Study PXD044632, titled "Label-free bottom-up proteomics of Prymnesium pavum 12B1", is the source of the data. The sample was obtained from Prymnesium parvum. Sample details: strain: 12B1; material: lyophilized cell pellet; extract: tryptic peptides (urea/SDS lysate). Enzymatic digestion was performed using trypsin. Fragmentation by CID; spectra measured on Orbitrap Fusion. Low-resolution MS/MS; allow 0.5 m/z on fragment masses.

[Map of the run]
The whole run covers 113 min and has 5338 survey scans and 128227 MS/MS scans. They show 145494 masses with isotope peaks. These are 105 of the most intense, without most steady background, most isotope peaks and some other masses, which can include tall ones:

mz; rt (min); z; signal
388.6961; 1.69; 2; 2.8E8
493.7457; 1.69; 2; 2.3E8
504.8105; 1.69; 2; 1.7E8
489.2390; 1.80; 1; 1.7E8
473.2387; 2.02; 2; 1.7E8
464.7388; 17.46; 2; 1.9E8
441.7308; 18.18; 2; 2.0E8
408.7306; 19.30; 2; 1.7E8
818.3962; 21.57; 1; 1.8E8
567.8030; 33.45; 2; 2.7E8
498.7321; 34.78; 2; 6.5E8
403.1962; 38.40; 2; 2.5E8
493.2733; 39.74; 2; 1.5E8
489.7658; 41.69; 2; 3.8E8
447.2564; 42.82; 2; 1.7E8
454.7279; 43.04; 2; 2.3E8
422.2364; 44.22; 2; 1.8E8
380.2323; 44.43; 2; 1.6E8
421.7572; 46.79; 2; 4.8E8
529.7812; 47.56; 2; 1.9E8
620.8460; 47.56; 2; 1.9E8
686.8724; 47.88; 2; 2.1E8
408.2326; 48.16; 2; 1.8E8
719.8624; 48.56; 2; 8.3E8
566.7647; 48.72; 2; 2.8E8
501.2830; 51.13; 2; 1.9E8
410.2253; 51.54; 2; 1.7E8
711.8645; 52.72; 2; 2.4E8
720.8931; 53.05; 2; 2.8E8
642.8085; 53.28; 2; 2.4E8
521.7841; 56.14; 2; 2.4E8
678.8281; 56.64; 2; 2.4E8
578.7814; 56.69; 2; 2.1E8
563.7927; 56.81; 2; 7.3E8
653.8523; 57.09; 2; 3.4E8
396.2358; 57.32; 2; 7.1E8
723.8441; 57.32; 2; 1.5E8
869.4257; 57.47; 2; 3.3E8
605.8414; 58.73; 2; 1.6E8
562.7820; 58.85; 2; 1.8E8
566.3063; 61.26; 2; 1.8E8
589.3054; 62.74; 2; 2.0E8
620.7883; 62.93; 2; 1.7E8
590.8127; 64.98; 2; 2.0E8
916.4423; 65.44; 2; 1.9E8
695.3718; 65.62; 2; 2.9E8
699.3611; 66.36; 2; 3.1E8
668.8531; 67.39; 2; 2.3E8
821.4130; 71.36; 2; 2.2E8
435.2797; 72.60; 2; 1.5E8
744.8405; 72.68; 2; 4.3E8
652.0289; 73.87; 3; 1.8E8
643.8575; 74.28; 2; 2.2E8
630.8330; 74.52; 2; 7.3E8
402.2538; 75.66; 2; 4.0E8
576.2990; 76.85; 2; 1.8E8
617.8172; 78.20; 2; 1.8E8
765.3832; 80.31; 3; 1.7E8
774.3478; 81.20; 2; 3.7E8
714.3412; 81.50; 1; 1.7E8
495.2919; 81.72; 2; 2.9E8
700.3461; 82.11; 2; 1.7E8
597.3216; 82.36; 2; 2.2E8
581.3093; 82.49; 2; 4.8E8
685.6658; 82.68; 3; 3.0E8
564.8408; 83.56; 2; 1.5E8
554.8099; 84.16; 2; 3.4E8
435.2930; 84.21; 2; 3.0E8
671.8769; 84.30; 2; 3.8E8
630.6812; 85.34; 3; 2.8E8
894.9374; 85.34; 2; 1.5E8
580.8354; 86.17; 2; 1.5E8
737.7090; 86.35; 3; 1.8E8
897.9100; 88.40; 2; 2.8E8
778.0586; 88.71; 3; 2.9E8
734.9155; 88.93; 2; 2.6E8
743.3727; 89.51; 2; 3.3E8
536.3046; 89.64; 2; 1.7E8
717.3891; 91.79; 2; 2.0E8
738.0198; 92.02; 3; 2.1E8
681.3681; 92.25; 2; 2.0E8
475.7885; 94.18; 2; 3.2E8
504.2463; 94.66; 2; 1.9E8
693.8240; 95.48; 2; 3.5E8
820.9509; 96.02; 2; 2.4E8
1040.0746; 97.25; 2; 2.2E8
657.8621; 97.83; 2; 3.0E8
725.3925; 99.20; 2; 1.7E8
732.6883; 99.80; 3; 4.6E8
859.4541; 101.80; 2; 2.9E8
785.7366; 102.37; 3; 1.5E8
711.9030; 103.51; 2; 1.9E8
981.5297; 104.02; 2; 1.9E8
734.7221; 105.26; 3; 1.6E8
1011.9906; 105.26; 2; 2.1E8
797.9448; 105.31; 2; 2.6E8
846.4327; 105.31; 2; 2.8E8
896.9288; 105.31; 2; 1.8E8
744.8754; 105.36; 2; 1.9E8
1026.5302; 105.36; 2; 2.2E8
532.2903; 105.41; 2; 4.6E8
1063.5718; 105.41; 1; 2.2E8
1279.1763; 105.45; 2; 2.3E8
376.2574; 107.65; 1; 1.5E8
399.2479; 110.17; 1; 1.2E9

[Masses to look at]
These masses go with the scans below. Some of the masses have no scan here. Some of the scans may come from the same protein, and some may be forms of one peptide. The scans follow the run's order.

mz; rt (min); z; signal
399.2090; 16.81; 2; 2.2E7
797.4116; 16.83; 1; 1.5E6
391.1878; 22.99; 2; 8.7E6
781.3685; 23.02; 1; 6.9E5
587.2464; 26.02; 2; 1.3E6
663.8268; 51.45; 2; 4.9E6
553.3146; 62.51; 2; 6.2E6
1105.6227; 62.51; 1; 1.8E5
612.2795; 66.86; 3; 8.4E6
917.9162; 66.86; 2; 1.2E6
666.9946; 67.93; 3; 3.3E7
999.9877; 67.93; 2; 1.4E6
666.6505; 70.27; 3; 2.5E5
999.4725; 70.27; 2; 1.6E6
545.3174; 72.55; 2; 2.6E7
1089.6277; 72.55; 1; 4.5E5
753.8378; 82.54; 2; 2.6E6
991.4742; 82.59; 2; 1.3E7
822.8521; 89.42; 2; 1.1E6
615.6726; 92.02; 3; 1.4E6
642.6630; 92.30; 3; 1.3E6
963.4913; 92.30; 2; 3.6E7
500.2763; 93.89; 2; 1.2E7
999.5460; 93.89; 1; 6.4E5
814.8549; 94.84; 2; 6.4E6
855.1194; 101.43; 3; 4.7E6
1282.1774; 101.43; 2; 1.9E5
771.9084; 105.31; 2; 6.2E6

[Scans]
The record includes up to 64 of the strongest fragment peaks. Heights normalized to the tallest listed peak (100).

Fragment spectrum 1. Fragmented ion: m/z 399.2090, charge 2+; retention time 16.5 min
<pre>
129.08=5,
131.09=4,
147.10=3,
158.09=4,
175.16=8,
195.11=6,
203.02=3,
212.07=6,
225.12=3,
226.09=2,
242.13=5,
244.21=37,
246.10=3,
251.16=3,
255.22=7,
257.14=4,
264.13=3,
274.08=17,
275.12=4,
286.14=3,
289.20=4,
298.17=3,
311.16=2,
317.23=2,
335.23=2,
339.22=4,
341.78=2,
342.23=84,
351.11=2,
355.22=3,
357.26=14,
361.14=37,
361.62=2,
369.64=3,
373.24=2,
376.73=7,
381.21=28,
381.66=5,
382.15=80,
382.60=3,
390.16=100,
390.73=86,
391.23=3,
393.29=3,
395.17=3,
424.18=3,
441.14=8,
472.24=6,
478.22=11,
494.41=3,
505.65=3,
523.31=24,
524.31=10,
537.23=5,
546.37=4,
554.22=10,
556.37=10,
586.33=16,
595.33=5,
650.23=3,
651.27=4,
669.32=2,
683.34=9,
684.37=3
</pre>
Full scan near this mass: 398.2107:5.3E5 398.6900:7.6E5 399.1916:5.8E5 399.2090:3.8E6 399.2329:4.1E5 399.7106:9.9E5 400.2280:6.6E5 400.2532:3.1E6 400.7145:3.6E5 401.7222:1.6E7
Ions assigned: y(1)-18 at 129.08 | y(1) at 147.10 | b(2)-17 at 195.11 | b(2) at 212.07 | y(2) at 244.21 | a(3) at 298.17 | y(3)-18 at 339.22 | y(6)^2+ at 342.23 | y(3) at 357.26 | parent-18^2+ at 390.16 | b(4)-17 at 424.18 | b(4) at 441.14 | y(4) at 472.24 | b(5)-17 at 537.23 | b(5) at 554.22 | y(5) at 586.33 | b(6) at 651.27 | y(6) at 683.34 | y(6) iso1 at 684.37
Ranked matches:
1) NPNDLPK [very strong, 99%]
From: Tr-type G domain-containing protein (AB1Y20_000861, A0AB34K9V7)

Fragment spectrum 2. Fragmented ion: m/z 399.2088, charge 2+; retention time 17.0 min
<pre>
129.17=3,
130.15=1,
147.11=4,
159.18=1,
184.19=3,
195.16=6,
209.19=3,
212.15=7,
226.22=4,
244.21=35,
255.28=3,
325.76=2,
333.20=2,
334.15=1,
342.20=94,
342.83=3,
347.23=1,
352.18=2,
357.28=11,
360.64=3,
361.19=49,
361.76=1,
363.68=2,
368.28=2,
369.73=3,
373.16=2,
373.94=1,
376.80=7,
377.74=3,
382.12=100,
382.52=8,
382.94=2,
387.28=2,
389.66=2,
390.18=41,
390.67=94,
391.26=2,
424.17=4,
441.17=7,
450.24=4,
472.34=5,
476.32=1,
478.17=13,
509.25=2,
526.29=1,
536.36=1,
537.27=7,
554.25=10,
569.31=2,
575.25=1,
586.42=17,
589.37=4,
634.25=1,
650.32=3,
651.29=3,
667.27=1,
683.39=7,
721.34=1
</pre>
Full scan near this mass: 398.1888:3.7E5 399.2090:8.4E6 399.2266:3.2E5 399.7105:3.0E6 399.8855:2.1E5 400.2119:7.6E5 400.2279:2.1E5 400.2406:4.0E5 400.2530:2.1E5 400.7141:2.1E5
The same precursor as scan 1. Shared peaks include scan 1's b(6), y(1), y(2), y(3), y(4), y(5), y(6) and y(6)^2+.
Ions assigned: y(1)-18 at 129.17 | y(1) at 147.11 | a(2) at 184.19 | b(2)-17 at 195.16 | b(2) at 212.15 | y(2)-18 at 226.22 | y(2) at 244.21 | y(6)^2+ at 342.20 | y(3) at 357.28 | parent-18^2+ at 390.67 | b(4)-17 at 424.17 | b(4) at 441.17 | y(4) at 472.34 | b(5)-17 at 537.27 | b(5) at 554.25 | y(5)-17 at 569.31 | y(5) at 586.42 | b(6) at 651.29 | y(6) at 683.39
Ranked matches:
1) NPNDLPK [very strong, 99%]
From: Tr-type G domain-containing protein (AB1Y20_000861, A0AB34K9V7)

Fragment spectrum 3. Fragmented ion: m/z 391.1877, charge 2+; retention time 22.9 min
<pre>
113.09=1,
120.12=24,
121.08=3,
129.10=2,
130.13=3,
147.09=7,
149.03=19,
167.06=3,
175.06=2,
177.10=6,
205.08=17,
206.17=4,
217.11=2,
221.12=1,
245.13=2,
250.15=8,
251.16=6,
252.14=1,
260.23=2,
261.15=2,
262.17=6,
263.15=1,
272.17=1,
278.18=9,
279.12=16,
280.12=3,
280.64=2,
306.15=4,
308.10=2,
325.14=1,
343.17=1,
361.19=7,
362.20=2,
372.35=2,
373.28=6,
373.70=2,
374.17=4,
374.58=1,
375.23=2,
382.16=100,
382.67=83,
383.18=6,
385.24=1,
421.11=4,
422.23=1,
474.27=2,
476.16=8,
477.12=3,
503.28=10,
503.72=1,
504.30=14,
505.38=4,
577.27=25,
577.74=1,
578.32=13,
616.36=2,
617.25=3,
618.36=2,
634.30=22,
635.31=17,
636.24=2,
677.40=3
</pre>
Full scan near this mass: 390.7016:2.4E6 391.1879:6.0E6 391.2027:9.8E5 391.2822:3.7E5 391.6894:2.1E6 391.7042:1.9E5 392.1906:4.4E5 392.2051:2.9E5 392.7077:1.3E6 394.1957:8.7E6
Ions assigned: y(1)-18 at 129.10 | y(1)-17 at 130.13 | y(1) at 147.09 | a(2) at 177.10 | b(2) at 205.08 | y(2) at 262.17 | a(3) at 278.18 | b(3) at 306.15 | y(3) at 361.19 | y(3) iso1 at 362.20 | parent-18^2+ at 382.16 | b(4) at 421.11 | b(4) iso1 at 422.23 | y(4) at 476.16 | y(4) iso1 at 477.12 | y(5) at 577.27 | y(6) at 634.30
Ranked matches:
1) FGTDVDK [very strong, 99%]
From: Tr-type G domain-containing protein (AB1Y20_000861, A0AB34K9V7)

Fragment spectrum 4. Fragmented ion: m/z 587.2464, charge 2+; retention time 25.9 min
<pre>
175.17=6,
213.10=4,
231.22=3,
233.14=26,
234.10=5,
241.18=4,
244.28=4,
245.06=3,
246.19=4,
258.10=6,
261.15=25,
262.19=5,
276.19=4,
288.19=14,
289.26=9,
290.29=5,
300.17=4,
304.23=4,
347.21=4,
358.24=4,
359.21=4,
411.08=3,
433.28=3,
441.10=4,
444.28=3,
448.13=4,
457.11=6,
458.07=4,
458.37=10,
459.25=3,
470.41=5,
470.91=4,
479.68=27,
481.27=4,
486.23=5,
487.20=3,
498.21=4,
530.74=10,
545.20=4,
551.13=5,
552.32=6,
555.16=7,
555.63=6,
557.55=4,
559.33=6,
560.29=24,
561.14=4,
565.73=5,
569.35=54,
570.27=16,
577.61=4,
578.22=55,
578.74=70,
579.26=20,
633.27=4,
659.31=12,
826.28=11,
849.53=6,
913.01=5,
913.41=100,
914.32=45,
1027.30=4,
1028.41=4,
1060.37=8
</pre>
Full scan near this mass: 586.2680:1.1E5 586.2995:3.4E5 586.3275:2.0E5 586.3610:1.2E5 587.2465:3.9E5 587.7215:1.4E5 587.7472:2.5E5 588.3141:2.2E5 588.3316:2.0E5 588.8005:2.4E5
Ions assigned: a(2) at 233.14 | y(2)-18 at 258.10 | b(2) at 261.15 | y(2) at 276.19 | b(4)-18 at 444.28 | y(8)^2+ at 530.74 | y(4) at 552.32 | parent-18^2+ at 578.22 | y(6) at 826.28 | y(7) at 913.41 | y(7) iso1 at 914.32 | b(8) at 1027.30 | y(8) at 1060.37
Ranked matches:
1) IFSNC(cam)M(ox)EEK [very strong, 99%]
From: Tr-type G domain-containing protein (AB1Y20_000861, A0AB34K9V7)

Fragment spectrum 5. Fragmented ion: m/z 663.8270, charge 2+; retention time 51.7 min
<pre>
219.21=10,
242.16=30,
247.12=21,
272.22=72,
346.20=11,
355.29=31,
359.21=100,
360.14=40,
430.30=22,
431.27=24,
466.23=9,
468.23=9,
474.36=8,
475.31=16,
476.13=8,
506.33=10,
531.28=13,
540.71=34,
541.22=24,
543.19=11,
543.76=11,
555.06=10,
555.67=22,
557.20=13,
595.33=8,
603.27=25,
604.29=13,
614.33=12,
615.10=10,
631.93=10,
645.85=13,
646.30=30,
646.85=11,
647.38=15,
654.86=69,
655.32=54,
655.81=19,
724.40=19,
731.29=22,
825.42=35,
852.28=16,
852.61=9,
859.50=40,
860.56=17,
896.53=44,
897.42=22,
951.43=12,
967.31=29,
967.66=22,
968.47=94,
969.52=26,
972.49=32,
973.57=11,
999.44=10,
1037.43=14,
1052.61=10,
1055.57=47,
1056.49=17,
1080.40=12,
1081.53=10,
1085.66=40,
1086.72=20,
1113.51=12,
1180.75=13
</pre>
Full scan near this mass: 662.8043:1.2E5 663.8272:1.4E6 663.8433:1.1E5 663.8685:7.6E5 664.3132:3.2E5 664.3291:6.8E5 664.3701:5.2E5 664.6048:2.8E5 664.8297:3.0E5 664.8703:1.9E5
Ions assigned: a(2) at 219.21 | b(2) at 247.12 | y(2) at 272.22 | y(3) at 359.21 | y(4) at 430.30 | b(4) at 431.27 | a(5) at 474.36 | y(5) at 531.28 | y(10)^2+ at 540.71 | y(11)^2+ at 614.33 | parent-18^2+ at 654.86 | y(7) at 825.42 | y(8) at 896.53 | b(9) at 968.47 | b(9) iso1 at 969.52 | b(10)-18 at 1037.43 | b(10) at 1055.57 | b(10) iso1 at 1056.49 | y(10) at 1080.40 | y(10) iso1 at 1081.53
Ranked matches:
1) VFLAAM(ox)M(ox)TASPR [very strong, 99%]
From: Tr-type G domain-containing protein (AB1Y20_000861, A0AB34K9V7)

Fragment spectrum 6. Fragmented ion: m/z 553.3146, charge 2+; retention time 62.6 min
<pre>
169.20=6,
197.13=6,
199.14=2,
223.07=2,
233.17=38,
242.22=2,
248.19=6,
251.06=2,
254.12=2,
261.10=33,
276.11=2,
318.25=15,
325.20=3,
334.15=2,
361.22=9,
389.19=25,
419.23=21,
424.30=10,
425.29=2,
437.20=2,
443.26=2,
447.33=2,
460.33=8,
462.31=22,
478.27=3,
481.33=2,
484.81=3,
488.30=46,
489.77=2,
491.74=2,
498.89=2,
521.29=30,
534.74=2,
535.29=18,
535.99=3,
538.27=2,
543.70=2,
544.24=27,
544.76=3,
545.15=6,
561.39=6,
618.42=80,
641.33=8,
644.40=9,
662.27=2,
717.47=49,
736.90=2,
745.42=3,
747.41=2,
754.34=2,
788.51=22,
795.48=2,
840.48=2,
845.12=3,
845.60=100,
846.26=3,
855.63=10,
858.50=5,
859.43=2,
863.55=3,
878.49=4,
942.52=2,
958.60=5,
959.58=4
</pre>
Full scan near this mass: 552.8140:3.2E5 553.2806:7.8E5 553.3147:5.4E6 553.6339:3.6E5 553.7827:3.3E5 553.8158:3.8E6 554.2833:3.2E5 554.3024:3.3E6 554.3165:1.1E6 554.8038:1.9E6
Ions assigned: a(2) at 233.17 | y(2) at 248.19 | b(2) at 261.10 | b(3) at 318.25 | y(3) at 361.22 | b(4) at 389.19 | a(5) at 460.33 | y(4) at 462.31 | b(5) at 488.30 | parent-18^2+ at 544.24 | y(5) at 561.39 | y(6) at 618.42 | b(7) at 644.40 | y(7) at 717.47 | b(8) at 745.42 | y(8) at 788.51 | b(9)-18 at 840.48 | y(9) at 845.60 | b(9) at 858.50 | b(9) iso1 at 859.43 | y(10) at 958.60 | b(10) at 959.58
Ranked matches:
1) M(ox)LGAVGVTLTK [very strong, 99%]
From: Tr-type G domain-containing protein (AB1Y20_000861, A0AB34K9V7)

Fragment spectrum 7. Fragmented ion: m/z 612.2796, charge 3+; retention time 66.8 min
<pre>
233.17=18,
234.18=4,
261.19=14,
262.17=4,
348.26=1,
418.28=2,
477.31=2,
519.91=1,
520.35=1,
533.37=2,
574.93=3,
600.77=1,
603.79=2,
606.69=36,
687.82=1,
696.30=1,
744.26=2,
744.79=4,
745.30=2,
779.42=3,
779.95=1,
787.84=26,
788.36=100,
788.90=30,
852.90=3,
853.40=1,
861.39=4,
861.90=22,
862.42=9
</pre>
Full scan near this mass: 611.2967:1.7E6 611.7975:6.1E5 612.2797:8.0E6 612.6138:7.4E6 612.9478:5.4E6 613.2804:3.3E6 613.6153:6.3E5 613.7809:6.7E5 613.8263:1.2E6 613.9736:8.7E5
Ions assigned: a(2) at 233.17 | b(2) at 261.19 | y(14)^3+ at 574.93 | parent-18^3+ at 606.69 | y(13)^2+ at 787.84 | y(14)^2+ at 861.39
Ranked matches:
1) IFSNC(cam)MEEKYDAVTK [very strong, 99%]
From: Tr-type G domain-containing protein (AB1Y20_000861, A0AB34K9V7)

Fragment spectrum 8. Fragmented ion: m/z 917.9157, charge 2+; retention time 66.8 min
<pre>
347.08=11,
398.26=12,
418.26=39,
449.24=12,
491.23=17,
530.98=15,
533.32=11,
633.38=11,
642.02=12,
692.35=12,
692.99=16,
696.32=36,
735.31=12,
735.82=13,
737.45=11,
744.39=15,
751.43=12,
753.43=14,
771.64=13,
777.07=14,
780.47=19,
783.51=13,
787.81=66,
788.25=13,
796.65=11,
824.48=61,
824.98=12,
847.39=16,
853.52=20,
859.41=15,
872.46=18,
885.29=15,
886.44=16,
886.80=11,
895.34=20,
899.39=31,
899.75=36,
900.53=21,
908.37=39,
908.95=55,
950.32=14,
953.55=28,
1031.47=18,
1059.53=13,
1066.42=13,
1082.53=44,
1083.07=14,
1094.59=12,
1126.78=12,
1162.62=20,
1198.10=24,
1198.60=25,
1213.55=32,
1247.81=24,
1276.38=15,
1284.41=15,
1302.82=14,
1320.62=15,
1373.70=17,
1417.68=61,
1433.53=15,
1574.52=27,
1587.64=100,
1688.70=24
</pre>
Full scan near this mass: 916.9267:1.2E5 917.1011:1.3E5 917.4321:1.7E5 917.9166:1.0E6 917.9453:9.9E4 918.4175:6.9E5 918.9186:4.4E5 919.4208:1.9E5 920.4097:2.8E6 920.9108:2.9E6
Compared with scan 4, the neutral mass is about 661.34 Da heavier. Shifted by that mass: scan 4's b(8) to 1688.70 (b(14) here), y(4) to 1213.55 (y(10) here), y(7) to 1574.52 (y(13) here).
Ions assigned: y(3) at 347.08 | y(4) at 418.26 | y(5) at 533.32 | y(6) at 696.32 | b(6)-18 at 735.31 | y(12)^2+ at 744.39 | b(6) at 753.43 | y(13)^2+ at 787.81 | y(7) at 824.48 | parent-18^2+ at 908.95 | y(8) at 953.55 | y(9) at 1082.53 | y(10) at 1213.55 | y(11) at 1373.70 | b(11) at 1417.68 | y(13) at 1574.52 | b(13) at 1587.64 | b(14) at 1688.70
Ranked matches:
1) IFSNC(cam)MEEKYDAVTK [very strong, 99%]
From: Tr-type G domain-containing protein (AB1Y20_000861, A0AB34K9V7)

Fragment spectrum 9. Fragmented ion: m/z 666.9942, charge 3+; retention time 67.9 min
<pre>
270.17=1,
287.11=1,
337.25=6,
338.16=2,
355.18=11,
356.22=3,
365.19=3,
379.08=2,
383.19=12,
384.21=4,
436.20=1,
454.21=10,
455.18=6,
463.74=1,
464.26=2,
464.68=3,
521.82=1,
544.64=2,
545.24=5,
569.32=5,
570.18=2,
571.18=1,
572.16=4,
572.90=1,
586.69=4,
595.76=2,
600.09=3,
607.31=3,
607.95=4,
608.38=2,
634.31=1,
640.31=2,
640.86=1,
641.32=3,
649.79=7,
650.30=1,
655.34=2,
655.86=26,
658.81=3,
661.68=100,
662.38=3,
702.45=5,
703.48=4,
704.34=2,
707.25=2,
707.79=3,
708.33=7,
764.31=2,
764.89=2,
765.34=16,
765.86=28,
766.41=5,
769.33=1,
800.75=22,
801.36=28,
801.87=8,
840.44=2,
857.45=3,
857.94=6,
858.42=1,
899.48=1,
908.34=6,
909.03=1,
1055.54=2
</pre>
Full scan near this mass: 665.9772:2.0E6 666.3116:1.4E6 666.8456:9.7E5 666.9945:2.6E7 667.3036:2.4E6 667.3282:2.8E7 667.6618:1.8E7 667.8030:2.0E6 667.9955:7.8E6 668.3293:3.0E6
Ions assigned: b(4)-17 at 383.19 | b(4)-17 iso1 at 384.21 | b(5)-17 at 454.21 | b(6)-17 at 569.32 | b(6)-17 iso1 at 570.18 | y(11)^2+ at 607.31 | y(6) at 702.45 | y(14)^2+ at 765.34 | y(15)^2+ at 800.75 | b(9) at 857.45
Ranked matches:
1) QGTIADAEATDSHPIITMK [very strong, 99%]
From: Tr-type G domain-containing protein (AB1Y20_000861, A0AB34K9V7)

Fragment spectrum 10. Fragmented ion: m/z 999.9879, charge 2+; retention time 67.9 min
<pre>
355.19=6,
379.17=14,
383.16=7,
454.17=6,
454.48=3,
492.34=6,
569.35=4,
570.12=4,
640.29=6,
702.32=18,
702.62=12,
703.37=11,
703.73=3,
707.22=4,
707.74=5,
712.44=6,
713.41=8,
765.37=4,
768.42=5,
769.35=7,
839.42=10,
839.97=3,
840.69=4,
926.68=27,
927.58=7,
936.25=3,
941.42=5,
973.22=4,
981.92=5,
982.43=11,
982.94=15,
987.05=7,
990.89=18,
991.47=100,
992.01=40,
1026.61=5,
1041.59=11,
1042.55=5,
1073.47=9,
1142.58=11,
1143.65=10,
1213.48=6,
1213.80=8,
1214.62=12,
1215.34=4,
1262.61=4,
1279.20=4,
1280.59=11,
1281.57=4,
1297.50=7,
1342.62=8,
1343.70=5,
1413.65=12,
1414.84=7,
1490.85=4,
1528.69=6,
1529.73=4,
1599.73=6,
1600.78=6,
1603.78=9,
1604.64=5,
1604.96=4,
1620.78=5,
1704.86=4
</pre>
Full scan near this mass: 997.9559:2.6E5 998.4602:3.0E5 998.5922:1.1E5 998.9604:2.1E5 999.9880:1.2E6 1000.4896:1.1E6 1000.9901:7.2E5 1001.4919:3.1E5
Ions assigned: y(3) at 379.17 | b(4)-17 at 383.16 | b(5)-17 at 454.17 | y(4) at 492.34 | b(6)-17 at 569.35 | b(7)-17 at 640.29 | y(6) at 702.32 | b(8)-18 at 768.42 | b(8)-17 at 769.35 | y(7) at 839.42 | b(10)-17 at 941.42 | parent-18^2+ at 990.89 | y(9) at 1041.59 | y(9) iso1 at 1042.55 | b(11) at 1073.47 | y(10) at 1142.58 | y(11) at 1213.48 | b(13)-17 at 1280.59 | b(13)-17 iso1 at 1281.57 | b(13) at 1297.50 | y(12) at 1342.62 | y(12) iso1 at 1343.70 | y(13) at 1413.65 | y(13) iso1 at 1414.84 | y(14) at 1528.69 | y(14) iso1 at 1529.73 | y(15) at 1599.73 | y(15) iso1 at 1600.78 | b(16)-17 at 1603.78 | b(16)-17 iso1 at 1604.64 | b(16) at 1620.78 | b(17)-17 at 1704.86
Ranked matches:
1) QGTIADAEATDSHPIITMK [very strong, 99%]
From: Tr-type G domain-containing protein (AB1Y20_000861, A0AB34K9V7)

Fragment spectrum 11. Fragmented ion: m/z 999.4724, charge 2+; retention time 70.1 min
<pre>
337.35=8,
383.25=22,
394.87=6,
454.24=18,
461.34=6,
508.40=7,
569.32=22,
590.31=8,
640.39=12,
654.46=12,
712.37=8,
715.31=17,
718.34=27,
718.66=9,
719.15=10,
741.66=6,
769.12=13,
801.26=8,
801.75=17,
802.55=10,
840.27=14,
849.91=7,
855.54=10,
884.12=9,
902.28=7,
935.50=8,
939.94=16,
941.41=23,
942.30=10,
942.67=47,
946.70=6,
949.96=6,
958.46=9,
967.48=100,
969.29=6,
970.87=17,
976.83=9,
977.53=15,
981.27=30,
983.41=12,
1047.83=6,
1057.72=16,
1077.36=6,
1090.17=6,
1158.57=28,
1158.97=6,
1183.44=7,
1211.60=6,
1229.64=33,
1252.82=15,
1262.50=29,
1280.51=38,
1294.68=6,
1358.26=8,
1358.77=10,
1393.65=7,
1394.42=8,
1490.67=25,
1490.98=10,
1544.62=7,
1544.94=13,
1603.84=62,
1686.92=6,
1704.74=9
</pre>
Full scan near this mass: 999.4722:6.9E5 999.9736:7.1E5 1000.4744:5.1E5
Ions assigned: b(4) at 383.25 | b(5) at 454.24 | y(4) at 508.40 | b(6) at 569.32 | b(7) at 640.39 | y(13)^2+ at 715.31 | y(6) at 718.34 | b(9) at 840.27 | y(7) at 855.54 | b(10) at 941.41 | b(10) iso1 at 942.30 | y(8) at 942.67 | y(9) at 1057.72 | y(10) at 1158.57 | y(11)-18 at 1211.60 | y(11) at 1229.64 | b(13)-18 at 1262.50 | b(13) at 1280.51 | y(12) at 1358.77 | b(15) at 1490.67 | y(14) at 1544.62 | b(16) at 1603.84 | b(17)-18 at 1686.92 | b(17) at 1704.74
Ranked matches:
1) (pyro)-QGTIADAEATDSHPIITM(ox)K [very strong, 99%]
From: Tr-type G domain-containing protein (AB1Y20_000861, A0AB34K9V7)

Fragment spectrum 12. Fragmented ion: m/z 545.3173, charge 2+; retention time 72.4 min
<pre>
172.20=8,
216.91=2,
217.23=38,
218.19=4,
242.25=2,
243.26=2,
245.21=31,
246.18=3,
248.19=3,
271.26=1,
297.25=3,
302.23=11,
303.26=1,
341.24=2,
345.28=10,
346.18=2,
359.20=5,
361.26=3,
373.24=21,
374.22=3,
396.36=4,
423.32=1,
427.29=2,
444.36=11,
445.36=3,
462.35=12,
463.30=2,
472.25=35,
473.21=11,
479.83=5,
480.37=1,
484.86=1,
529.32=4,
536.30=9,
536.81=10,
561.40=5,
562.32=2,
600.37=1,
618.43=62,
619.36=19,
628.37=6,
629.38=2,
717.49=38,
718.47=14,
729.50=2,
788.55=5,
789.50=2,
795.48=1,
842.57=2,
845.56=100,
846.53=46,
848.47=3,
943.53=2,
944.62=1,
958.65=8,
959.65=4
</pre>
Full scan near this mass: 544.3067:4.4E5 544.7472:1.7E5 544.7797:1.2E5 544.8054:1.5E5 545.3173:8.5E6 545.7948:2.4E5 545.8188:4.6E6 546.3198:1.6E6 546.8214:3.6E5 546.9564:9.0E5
Relative to scan 6, the neutral mass is about 15.99 Da lighter. Shared peaks include that scan's y(3), y(4), y(5), y(6), y(7), y(8), y(9) and y(10). Shifted by that mass: that scan's b(2) to 245.21, b(3) to 302.23, b(4) to 373.24, b(5) to 472.25, b(7) to 628.37.
Ions assigned: a(2) at 217.23 | b(2) at 245.21 | y(2) at 248.19 | b(3) at 302.23 | a(4) at 345.28 | y(7)^2+ at 359.20 | y(3) at 361.26 | b(4) at 373.24 | b(4) iso1 at 374.22 | y(4)-18 or a(5) at 444.36 | y(4) at 462.35 | y(4) iso1 at 463.30 | b(5) at 472.25 | b(5) iso1 at 473.21 | y(10)^2+ at 479.83 | b(6) at 529.32 | parent-18^2+ at 536.30 | y(5) at 561.40 | y(5) iso1 at 562.32 | y(6) at 618.43 | y(6) iso1 at 619.36 | b(7) at 628.37 | b(7) iso1 at 629.38 | y(7) at 717.49 | y(7) iso1 at 718.47 | y(8) at 788.55 | y(8) iso1 at 789.50 | b(9) at 842.57 | y(9) at 845.56 | y(9) iso1 at 846.53 | b(10) at 943.53 | b(10) iso1 at 944.62 | y(10) at 958.65 | y(10) iso1 at 959.65
Ranked matches:
1) MLGAVGVTLTK [very strong, 99%]
From: Tr-type G domain-containing protein (AB1Y20_000861, A0AB34K9V7)

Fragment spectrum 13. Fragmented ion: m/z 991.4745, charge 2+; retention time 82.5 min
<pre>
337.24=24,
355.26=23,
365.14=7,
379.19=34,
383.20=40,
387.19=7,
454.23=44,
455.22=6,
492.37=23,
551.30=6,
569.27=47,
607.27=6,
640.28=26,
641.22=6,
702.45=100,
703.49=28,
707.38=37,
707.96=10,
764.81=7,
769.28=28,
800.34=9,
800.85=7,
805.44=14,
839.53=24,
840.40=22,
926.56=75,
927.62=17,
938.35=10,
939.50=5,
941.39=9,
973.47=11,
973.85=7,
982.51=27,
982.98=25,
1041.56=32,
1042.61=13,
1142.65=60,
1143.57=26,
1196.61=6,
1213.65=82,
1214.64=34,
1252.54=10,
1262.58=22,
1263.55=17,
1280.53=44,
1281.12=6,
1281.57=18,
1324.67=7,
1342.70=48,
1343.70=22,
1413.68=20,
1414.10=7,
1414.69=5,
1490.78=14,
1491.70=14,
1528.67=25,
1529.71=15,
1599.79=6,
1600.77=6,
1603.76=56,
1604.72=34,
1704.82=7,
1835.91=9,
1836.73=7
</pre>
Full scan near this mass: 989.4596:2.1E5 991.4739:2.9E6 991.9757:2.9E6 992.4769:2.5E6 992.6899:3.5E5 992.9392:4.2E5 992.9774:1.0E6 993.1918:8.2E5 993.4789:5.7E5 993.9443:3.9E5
Compared with scan 11, the neutral mass is about 16.00 Da lighter. Recurring here: scan 11's b(6), b(7), b(9), b(10), b(13), b(15), b(16) and b(17). Moved by the same mass: that scan's y(4) to 492.37, y(6) to 702.45, y(7) to 839.53, y(8) to 926.56, y(9) to 1041.56.
Ions assigned: a(4) at 355.26 | b(4)-18 at 365.14 | y(3) at 379.19 | b(4) at 383.20 | b(5) at 454.23 | b(5) iso1 at 455.22 | y(4) at 492.37 | b(6)-18 at 551.30 | b(6) at 569.27 | y(11)^2+ at 607.27 | b(7) at 640.28 | b(7) iso1 at 641.22 | y(6) at 702.45 | y(6) iso1 at 703.49 | y(13)^2+ at 707.38 | y(14)^2+ at 764.81 | b(8) at 769.28 | y(15)^2+ at 800.34 | y(7) at 839.53 | b(9) at 840.40 | y(8) at 926.56 | y(8) iso1 at 927.62 | b(10) at 941.39 | parent-18^2+ at 982.51 | y(9) at 1041.56 | y(9) iso1 at 1042.61 | y(10) at 1142.65 | y(11)-17 at 1196.61 | y(11) at 1213.65 | y(11) iso1 at 1214.64 | a(13) at 1252.54 | b(13)-18 at 1262.58 | b(13) at 1280.53 | y(12)-18 at 1324.67 | y(12) at 1342.70 | y(12) iso1 at 1343.70 | y(13) at 1413.68 | b(15) at 1490.78 | b(15) iso1 at 1491.70 | y(14) at 1528.67 | y(14) iso1 at 1529.71 | y(15) at 1599.79 | y(15) iso1 at 1600.77 | b(16) at 1603.76 | b(16) iso1 at 1604.72 | b(17) at 1704.82 | b(18) at 1835.91 | b(18) iso1 at 1836.73
Ranked matches:
1) (pyro)-QGTIADAEATDSHPIITMK [very strong, 99%]
From: Tr-type G domain-containing protein (AB1Y20_000861, A0AB34K9V7)

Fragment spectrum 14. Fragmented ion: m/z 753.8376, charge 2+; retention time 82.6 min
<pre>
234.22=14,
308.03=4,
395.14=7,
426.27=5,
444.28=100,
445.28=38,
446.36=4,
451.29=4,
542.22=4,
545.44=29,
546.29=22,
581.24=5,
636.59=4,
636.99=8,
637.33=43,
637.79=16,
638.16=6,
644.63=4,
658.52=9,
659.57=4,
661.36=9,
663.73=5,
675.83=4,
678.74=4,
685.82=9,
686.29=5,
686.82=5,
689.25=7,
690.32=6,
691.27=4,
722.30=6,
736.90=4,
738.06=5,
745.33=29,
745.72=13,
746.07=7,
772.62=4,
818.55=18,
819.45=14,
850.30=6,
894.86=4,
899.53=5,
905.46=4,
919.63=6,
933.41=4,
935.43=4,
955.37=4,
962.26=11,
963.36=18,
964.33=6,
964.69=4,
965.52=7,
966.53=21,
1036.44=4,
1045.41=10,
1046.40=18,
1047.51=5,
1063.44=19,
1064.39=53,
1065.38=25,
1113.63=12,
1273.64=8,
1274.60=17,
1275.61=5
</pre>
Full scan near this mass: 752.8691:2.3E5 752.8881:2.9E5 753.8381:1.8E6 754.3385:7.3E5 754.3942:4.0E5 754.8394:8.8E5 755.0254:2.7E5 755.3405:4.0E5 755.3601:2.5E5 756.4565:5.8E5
Ions assigned: y(2) at 234.22 | b(3) at 395.14 | y(4)-18 at 426.27 | y(4) at 444.28 | y(4) iso1 at 445.28 | b(4) at 542.22 | y(5) at 545.44 | y(10)^2+ at 636.99 | y(6) at 658.52 | y(6) iso1 at 659.57 | a(5) at 661.36 | b(5) at 689.25 | parent-17^2+ at 745.72 | y(7) at 818.55 | y(8) at 965.52 | b(8)-18 at 1045.41 | b(8) at 1063.44 | b(10) at 1273.64
Ranked matches:
1) AYC(cam)M(ox)FC(cam)LTPISK [very strong, 99%]
From: Tr-type G domain-containing protein (AB1Y20_000861, A0AB34K9V7)

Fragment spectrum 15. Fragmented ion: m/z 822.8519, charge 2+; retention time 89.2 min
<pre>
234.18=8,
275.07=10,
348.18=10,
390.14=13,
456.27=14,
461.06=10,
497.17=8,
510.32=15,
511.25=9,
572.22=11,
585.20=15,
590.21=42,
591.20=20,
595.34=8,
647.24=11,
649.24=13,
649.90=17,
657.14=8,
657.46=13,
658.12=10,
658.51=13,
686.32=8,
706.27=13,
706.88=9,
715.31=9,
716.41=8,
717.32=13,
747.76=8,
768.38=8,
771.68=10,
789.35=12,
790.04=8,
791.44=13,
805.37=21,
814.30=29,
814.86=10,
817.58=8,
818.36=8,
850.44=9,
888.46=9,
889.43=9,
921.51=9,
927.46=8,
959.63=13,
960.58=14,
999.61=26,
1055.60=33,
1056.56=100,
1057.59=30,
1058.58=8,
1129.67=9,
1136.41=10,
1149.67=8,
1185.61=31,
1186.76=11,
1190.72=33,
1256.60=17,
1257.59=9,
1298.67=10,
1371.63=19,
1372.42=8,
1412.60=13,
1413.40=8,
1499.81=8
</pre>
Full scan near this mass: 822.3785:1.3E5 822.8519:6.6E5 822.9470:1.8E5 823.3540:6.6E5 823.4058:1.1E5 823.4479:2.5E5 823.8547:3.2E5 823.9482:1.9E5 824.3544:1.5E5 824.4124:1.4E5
Ions assigned: y(2) at 234.18 | b(2) at 275.07 | b(3) at 390.14 | b(4) at 461.06 | y(4) at 510.32 | b(5)-18 at 572.22 | b(5) at 590.21 | b(5) iso1 at 591.20 | b(6) at 647.24 | y(5) at 657.46 | y(12)^2+ at 686.32 | y(9) at 1055.60
Ranked matches:
1) NC(cam)DAEGPLMM(ox)YISK [moderate, 80%]
2) NC(cam)DAEGPLM(ox)MYISK [very weak, 15%]
From: Tr-type G domain-containing protein (AB1Y20_000861, A0AB34K9V7)

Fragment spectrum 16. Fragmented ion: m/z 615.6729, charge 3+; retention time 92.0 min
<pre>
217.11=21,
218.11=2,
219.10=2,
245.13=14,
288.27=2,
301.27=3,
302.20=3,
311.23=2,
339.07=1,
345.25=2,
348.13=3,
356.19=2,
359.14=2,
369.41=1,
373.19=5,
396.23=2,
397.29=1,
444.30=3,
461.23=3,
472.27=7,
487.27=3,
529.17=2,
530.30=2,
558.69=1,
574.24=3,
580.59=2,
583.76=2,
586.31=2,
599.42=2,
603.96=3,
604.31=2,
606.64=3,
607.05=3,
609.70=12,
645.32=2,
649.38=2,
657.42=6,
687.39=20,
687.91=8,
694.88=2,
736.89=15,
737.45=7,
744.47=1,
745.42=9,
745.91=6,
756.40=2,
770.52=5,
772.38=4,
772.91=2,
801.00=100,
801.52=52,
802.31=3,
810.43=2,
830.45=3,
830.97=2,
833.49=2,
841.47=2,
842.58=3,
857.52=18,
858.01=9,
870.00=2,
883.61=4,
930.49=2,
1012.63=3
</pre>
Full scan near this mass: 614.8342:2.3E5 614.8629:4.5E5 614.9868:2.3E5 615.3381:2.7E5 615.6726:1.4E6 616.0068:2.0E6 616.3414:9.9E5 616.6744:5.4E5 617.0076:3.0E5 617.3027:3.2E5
Against scan 12, this peptide measures about 755.38 Da heavier. Shared peaks include scan 12's b(2), b(3), b(4) and b(9). Moved by the same mass, divided by the ion's charge: scan 12's y(7)^2+ to 736.89 (y(13)^2+ here), y(10)^2+ to 857.52 (y(16)^2+ here).
Ions assigned: a(2) at 217.11 | b(2) at 245.13 | y(2) at 288.27 | b(3) at 302.20 | b(4) at 373.19 | y(5) at 645.32 | y(12)^2+ at 687.39 | y(13)^2+ at 736.89 | y(14)^2+ at 772.38 | y(15)^2+ at 801.00 | b(9) at 842.58 | y(16)^2+ at 857.52
Ranked matches:
1) MLGAVGVTLTKEDLELR [very strong, 99%]
From: Tr-type G domain-containing protein (AB1Y20_000861, A0AB34K9V7)

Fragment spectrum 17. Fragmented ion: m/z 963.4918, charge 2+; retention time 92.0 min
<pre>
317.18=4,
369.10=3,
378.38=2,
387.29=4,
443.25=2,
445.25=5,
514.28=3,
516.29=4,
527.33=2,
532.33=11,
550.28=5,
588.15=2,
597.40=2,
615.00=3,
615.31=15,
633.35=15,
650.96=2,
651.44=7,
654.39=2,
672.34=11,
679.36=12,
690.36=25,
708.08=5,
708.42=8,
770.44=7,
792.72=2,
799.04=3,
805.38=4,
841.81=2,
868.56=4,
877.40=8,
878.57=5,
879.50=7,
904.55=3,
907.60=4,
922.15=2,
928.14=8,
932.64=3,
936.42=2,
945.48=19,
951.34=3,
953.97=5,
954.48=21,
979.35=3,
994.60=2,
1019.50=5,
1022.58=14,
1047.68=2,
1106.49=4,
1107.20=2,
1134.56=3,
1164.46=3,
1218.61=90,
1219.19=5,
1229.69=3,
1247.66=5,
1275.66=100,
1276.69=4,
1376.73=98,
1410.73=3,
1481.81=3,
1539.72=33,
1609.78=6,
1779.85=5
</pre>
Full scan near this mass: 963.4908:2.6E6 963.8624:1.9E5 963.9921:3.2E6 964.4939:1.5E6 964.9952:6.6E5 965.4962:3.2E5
Ions assigned: y(3) at 317.18 | b(4) at 387.29 | y(4) at 445.25 | y(5) at 516.29 | b(5)-18 at 532.33 | b(5) at 550.28 | b(6)-18 at 633.35 | b(6) at 651.44 | y(6) at 679.36 | b(7)-18 at 690.36 | b(7) at 708.42 | y(14)^2+ at 770.44 | b(8) at 805.38 | y(16)^2+ at 877.40 | b(9) at 904.55 | y(8) at 907.60 | y(17)^2+ at 928.14 | parent-18^2+ at 954.48 | b(10) at 1019.50 | y(9) at 1022.58 | a(11) at 1106.49 | b(11) at 1134.56 | y(11) at 1218.61 | b(12)-18 at 1229.69 | b(12) at 1247.66 | y(12) at 1275.66 | y(12) iso1 at 1276.69 | y(13) at 1376.73 | b(13) at 1410.73 | b(14) at 1481.81 | y(14) at 1539.72 | b(15) at 1609.78 | b(17) at 1779.85
Ranked matches:
1) ATTLYTGPVDDIYAQGIK [very strong, 99%]
From: Tr-type G domain-containing protein (AB1Y20_000861, A0AB34K9V7)

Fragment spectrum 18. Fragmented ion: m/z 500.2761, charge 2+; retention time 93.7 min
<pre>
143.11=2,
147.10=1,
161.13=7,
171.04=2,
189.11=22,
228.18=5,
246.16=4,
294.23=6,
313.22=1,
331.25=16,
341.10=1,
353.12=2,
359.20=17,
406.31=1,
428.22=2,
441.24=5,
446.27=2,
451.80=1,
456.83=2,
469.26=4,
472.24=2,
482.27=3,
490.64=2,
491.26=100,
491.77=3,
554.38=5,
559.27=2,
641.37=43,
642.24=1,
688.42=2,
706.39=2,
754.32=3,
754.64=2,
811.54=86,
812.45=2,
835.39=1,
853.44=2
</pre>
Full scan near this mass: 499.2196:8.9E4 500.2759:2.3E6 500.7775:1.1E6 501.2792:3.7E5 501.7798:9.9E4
Ions assigned: y(1) at 147.10 | a(2) at 161.13 | b(2) at 189.11 | b(3)-18 at 228.18 | b(3) at 246.16 | y(2) at 294.23 | a(4) at 331.25 | b(4) at 359.20 | y(3) at 441.24 | b(5) at 446.27 | parent-18^2+ at 491.26 | y(4) at 554.38 | b(6) at 559.27 | y(5) at 641.37 | y(5) iso1 at 642.24 | b(7)-18 at 688.42 | b(7) at 706.39 | y(7) at 811.54 | y(7) iso1 at 812.45 | b(8) at 853.44
Ranked matches:
1) STGISLFFK [very strong, 99%]
From: Tr-type G domain-containing protein (AB1Y20_000861, A0AB34K9V7)

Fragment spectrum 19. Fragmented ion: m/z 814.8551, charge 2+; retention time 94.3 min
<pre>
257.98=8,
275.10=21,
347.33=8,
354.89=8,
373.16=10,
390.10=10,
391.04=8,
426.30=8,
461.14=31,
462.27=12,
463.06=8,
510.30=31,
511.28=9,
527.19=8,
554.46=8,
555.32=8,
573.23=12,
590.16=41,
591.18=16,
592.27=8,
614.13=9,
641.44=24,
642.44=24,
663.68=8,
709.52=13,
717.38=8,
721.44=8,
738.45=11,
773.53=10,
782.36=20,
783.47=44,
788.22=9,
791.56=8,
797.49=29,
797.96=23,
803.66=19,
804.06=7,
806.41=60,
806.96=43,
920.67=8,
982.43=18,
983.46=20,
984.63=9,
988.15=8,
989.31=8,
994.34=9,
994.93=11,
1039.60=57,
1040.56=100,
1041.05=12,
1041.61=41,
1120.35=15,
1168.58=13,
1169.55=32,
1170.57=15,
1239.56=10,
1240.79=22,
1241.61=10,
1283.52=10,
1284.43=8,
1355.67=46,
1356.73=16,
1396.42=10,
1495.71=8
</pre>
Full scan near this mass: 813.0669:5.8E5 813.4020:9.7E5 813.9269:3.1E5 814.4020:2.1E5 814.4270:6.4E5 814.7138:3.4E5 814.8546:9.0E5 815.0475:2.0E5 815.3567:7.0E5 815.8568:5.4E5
Ions assigned: b(2)-17 at 257.98 | b(2) at 275.10 | y(3) at 347.33 | b(3)-17 at 373.16 | b(3) at 390.10 | b(4) at 461.14 | b(4) iso1 at 462.27 | y(4) at 510.30 | y(4) iso1 at 511.28 | b(5)-17 at 573.23 | b(5) at 590.16 | b(5) iso1 at 591.18 | y(5) at 641.44 | y(8) at 982.43 | y(9) at 1039.60 | y(10) at 1168.58 | y(11) at 1239.56
Ranked matches:
1) NC(cam)DAEGPLMMYISK [very strong, 99%]
From: Tr-type G domain-containing protein (AB1Y20_000861, A0AB34K9V7)

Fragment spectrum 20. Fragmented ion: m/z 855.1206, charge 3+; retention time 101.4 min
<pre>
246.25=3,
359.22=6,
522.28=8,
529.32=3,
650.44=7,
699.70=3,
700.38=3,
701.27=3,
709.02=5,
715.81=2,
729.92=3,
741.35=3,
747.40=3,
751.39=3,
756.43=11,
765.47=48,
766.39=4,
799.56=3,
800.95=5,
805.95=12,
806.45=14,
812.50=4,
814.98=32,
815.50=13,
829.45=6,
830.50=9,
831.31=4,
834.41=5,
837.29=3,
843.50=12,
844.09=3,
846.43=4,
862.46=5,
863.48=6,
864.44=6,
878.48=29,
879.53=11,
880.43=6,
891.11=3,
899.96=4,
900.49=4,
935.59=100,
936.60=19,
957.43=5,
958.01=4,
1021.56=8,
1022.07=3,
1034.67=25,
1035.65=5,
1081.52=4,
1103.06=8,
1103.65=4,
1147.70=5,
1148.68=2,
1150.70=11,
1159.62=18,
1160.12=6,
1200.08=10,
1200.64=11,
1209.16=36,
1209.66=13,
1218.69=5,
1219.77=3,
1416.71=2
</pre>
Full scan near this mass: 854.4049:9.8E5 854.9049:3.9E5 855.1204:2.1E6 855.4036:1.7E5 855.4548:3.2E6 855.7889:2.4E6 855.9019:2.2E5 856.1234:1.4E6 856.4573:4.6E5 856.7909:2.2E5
Ions assigned: y(2) at 246.25 | y(4) at 522.28 | b(5) at 529.32 | y(5) at 650.44 | b(15)^2+ at 709.02 | y(6)-18 at 747.40 | b(16)-18^2+ at 756.43 | y(6) at 765.47 | y(6) iso1 at 766.39 | b(17)-18^2+ at 805.95 | b(8)-18 at 812.50 | b(17)^2+ at 814.98 | b(8) at 830.50 | b(8) iso1 at 831.31 | b(18)^2+ at 843.50 | y(7) at 878.48 | y(7) iso1 at 879.53 | b(19)-18^2+ at 891.11 | b(19)^2+ at 899.96 | y(8) at 935.59 | y(8) iso1 at 936.60 | b(21)^2+ at 1021.56 | y(9) at 1034.67 | y(9) iso1 at 1035.65 | y(10) at 1147.70 | y(10) iso1 at 1148.68 | b(23)-18^2+ at 1150.70 | b(23)^2+ at 1159.62 | b(24)-18^2+ at 1200.08 | b(24)^2+ at 1209.16 | b(15) at 1416.71
Ranked matches:
1) KTEAVDSVTAGNTAALVGIDQYLVK [very strong, 99%]
From: Tr-type G domain-containing protein (AB1Y20_000861, A0AB34K9V7)

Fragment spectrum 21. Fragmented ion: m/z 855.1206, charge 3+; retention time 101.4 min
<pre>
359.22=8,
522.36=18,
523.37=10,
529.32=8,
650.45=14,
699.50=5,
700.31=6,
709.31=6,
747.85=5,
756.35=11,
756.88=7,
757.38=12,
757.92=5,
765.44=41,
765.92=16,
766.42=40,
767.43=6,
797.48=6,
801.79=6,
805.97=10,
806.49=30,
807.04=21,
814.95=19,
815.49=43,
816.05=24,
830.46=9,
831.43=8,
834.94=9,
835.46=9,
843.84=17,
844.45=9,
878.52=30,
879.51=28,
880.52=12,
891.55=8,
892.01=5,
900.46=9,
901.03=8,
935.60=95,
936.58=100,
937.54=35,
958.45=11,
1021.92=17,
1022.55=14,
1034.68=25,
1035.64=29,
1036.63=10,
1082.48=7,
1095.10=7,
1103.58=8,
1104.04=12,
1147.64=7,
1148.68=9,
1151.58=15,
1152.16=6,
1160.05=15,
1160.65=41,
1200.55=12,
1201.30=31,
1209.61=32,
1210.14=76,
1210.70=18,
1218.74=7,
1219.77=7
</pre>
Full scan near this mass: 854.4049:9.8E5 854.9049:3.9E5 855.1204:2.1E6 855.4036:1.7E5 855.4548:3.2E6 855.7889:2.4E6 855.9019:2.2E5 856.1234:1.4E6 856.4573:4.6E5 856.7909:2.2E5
Same precursor as scan 20 and at about the same time. Shared peaks include that scan's b(24)^2+, y(4), y(5), y(6), y(7), y(8), y(9) and y(10).
Ions assigned: y(4) at 522.36 | b(5) at 529.32 | y(5) at 650.45 | y(6) at 765.44 | b(17)-18^2+ at 805.97 | b(17)^2+ at 814.95 | b(8) at 830.46 | b(18)^2+ at 843.84 | y(7) at 878.52 | b(19)^2+ at 900.46 | y(8) at 935.60 | b(21)^2+ at 1021.92 | y(9) at 1034.68 | y(10) at 1147.64 | b(23)^2+ at 1160.05 | b(24)^2+ at 1209.61 | y(11) at 1218.74
Ranked matches:
1) KTEAVDSVTAGNTAALVGIDQYLVK [very strong, 99%]
From: Tr-type G domain-containing protein (AB1Y20_000861, A0AB34K9V7)

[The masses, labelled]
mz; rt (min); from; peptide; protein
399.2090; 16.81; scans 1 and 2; NPNDLPK; Tr-type G domain-containing protein (A0AB34K9V7)
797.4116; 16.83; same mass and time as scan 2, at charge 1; NPNDLPK; Tr-type G domain-containing protein (A0AB34K9V7)
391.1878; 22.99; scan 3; FGTDVDK; Tr-type G domain-containing protein (A0AB34K9V7)
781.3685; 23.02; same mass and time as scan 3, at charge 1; FGTDVDK; Tr-type G domain-containing protein (A0AB34K9V7)
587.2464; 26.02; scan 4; IFSNC(cam)M(ox)EEK; Tr-type G domain-containing protein (A0AB34K9V7)
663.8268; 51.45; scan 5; VFLAAM(ox)M(ox)TASPR; Tr-type G domain-containing protein (A0AB34K9V7)
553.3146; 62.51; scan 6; M(ox)LGAVGVTLTK; Tr-type G domain-containing protein (A0AB34K9V7)
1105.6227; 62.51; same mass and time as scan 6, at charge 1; M(ox)LGAVGVTLTK; Tr-type G domain-containing protein (A0AB34K9V7)
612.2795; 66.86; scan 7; IFSNC(cam)MEEKYDAVTK; Tr-type G domain-containing protein (A0AB34K9V7)
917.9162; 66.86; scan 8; IFSNC(cam)MEEKYDAVTK; Tr-type G domain-containing protein (A0AB34K9V7)
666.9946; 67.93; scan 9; QGTIADAEATDSHPIITMK; Tr-type G domain-containing protein (A0AB34K9V7)
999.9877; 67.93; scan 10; QGTIADAEATDSHPIITMK; Tr-type G domain-containing protein (A0AB34K9V7)
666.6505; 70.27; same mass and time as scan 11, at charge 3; (pyro)-QGTIADAEATDSHPIITM(ox)K; Tr-type G domain-containing protein (A0AB34K9V7)
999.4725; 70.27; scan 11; (pyro)-QGTIADAEATDSHPIITM(ox)K; Tr-type G domain-containing protein (A0AB34K9V7)
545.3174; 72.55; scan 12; MLGAVGVTLTK; Tr-type G domain-containing protein (A0AB34K9V7)
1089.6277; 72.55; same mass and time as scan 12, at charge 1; MLGAVGVTLTK; Tr-type G domain-containing protein (A0AB34K9V7)
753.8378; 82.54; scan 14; AYC(cam)M(ox)FC(cam)LTPISK; Tr-type G domain-containing protein (A0AB34K9V7)
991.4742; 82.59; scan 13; (pyro)-QGTIADAEATDSHPIITMK; Tr-type G domain-containing protein (A0AB34K9V7)
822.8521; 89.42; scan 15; NC(cam)DAEGPLMM(ox)YISK (site uncertain); Tr-type G domain-containing protein (A0AB34K9V7)
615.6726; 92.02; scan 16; MLGAVGVTLTKEDLELR; Tr-type G domain-containing protein (A0AB34K9V7)
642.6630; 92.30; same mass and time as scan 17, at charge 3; ATTLYTGPVDDIYAQGIK; Tr-type G domain-containing protein (A0AB34K9V7)
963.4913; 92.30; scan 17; ATTLYTGPVDDIYAQGIK; Tr-type G domain-containing protein (A0AB34K9V7)
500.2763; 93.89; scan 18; STGISLFFK; Tr-type G domain-containing protein (A0AB34K9V7)
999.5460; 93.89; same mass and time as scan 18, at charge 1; STGISLFFK; Tr-type G domain-containing protein (A0AB34K9V7)
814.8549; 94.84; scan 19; NC(cam)DAEGPLMMYISK; Tr-type G domain-containing protein (A0AB34K9V7)
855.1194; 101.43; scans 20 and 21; KTEAVDSVTAGNTAALVGIDQYLVK; Tr-type G domain-containing protein (A0AB34K9V7)
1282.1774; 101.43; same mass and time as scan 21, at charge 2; KTEAVDSVTAGNTAALVGIDQYLVK; Tr-type G domain-containing protein (A0AB34K9V7)
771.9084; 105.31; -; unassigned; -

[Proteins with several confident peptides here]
- Scans 1, 2, 3, 4, 5, 6, 7, 8, 9, 10, 11, 12, 13, 14, 15, 16, 17, 18, 19, 20 and 21: 13 peptides of Tr-type G domain-containing protein (AB1Y20_000861, A0AB34K9V7). These scans cover residues 83-91, 242-248, 280-323, 361-392, 449-492, 507-513 and 730-741 of its 861 residues.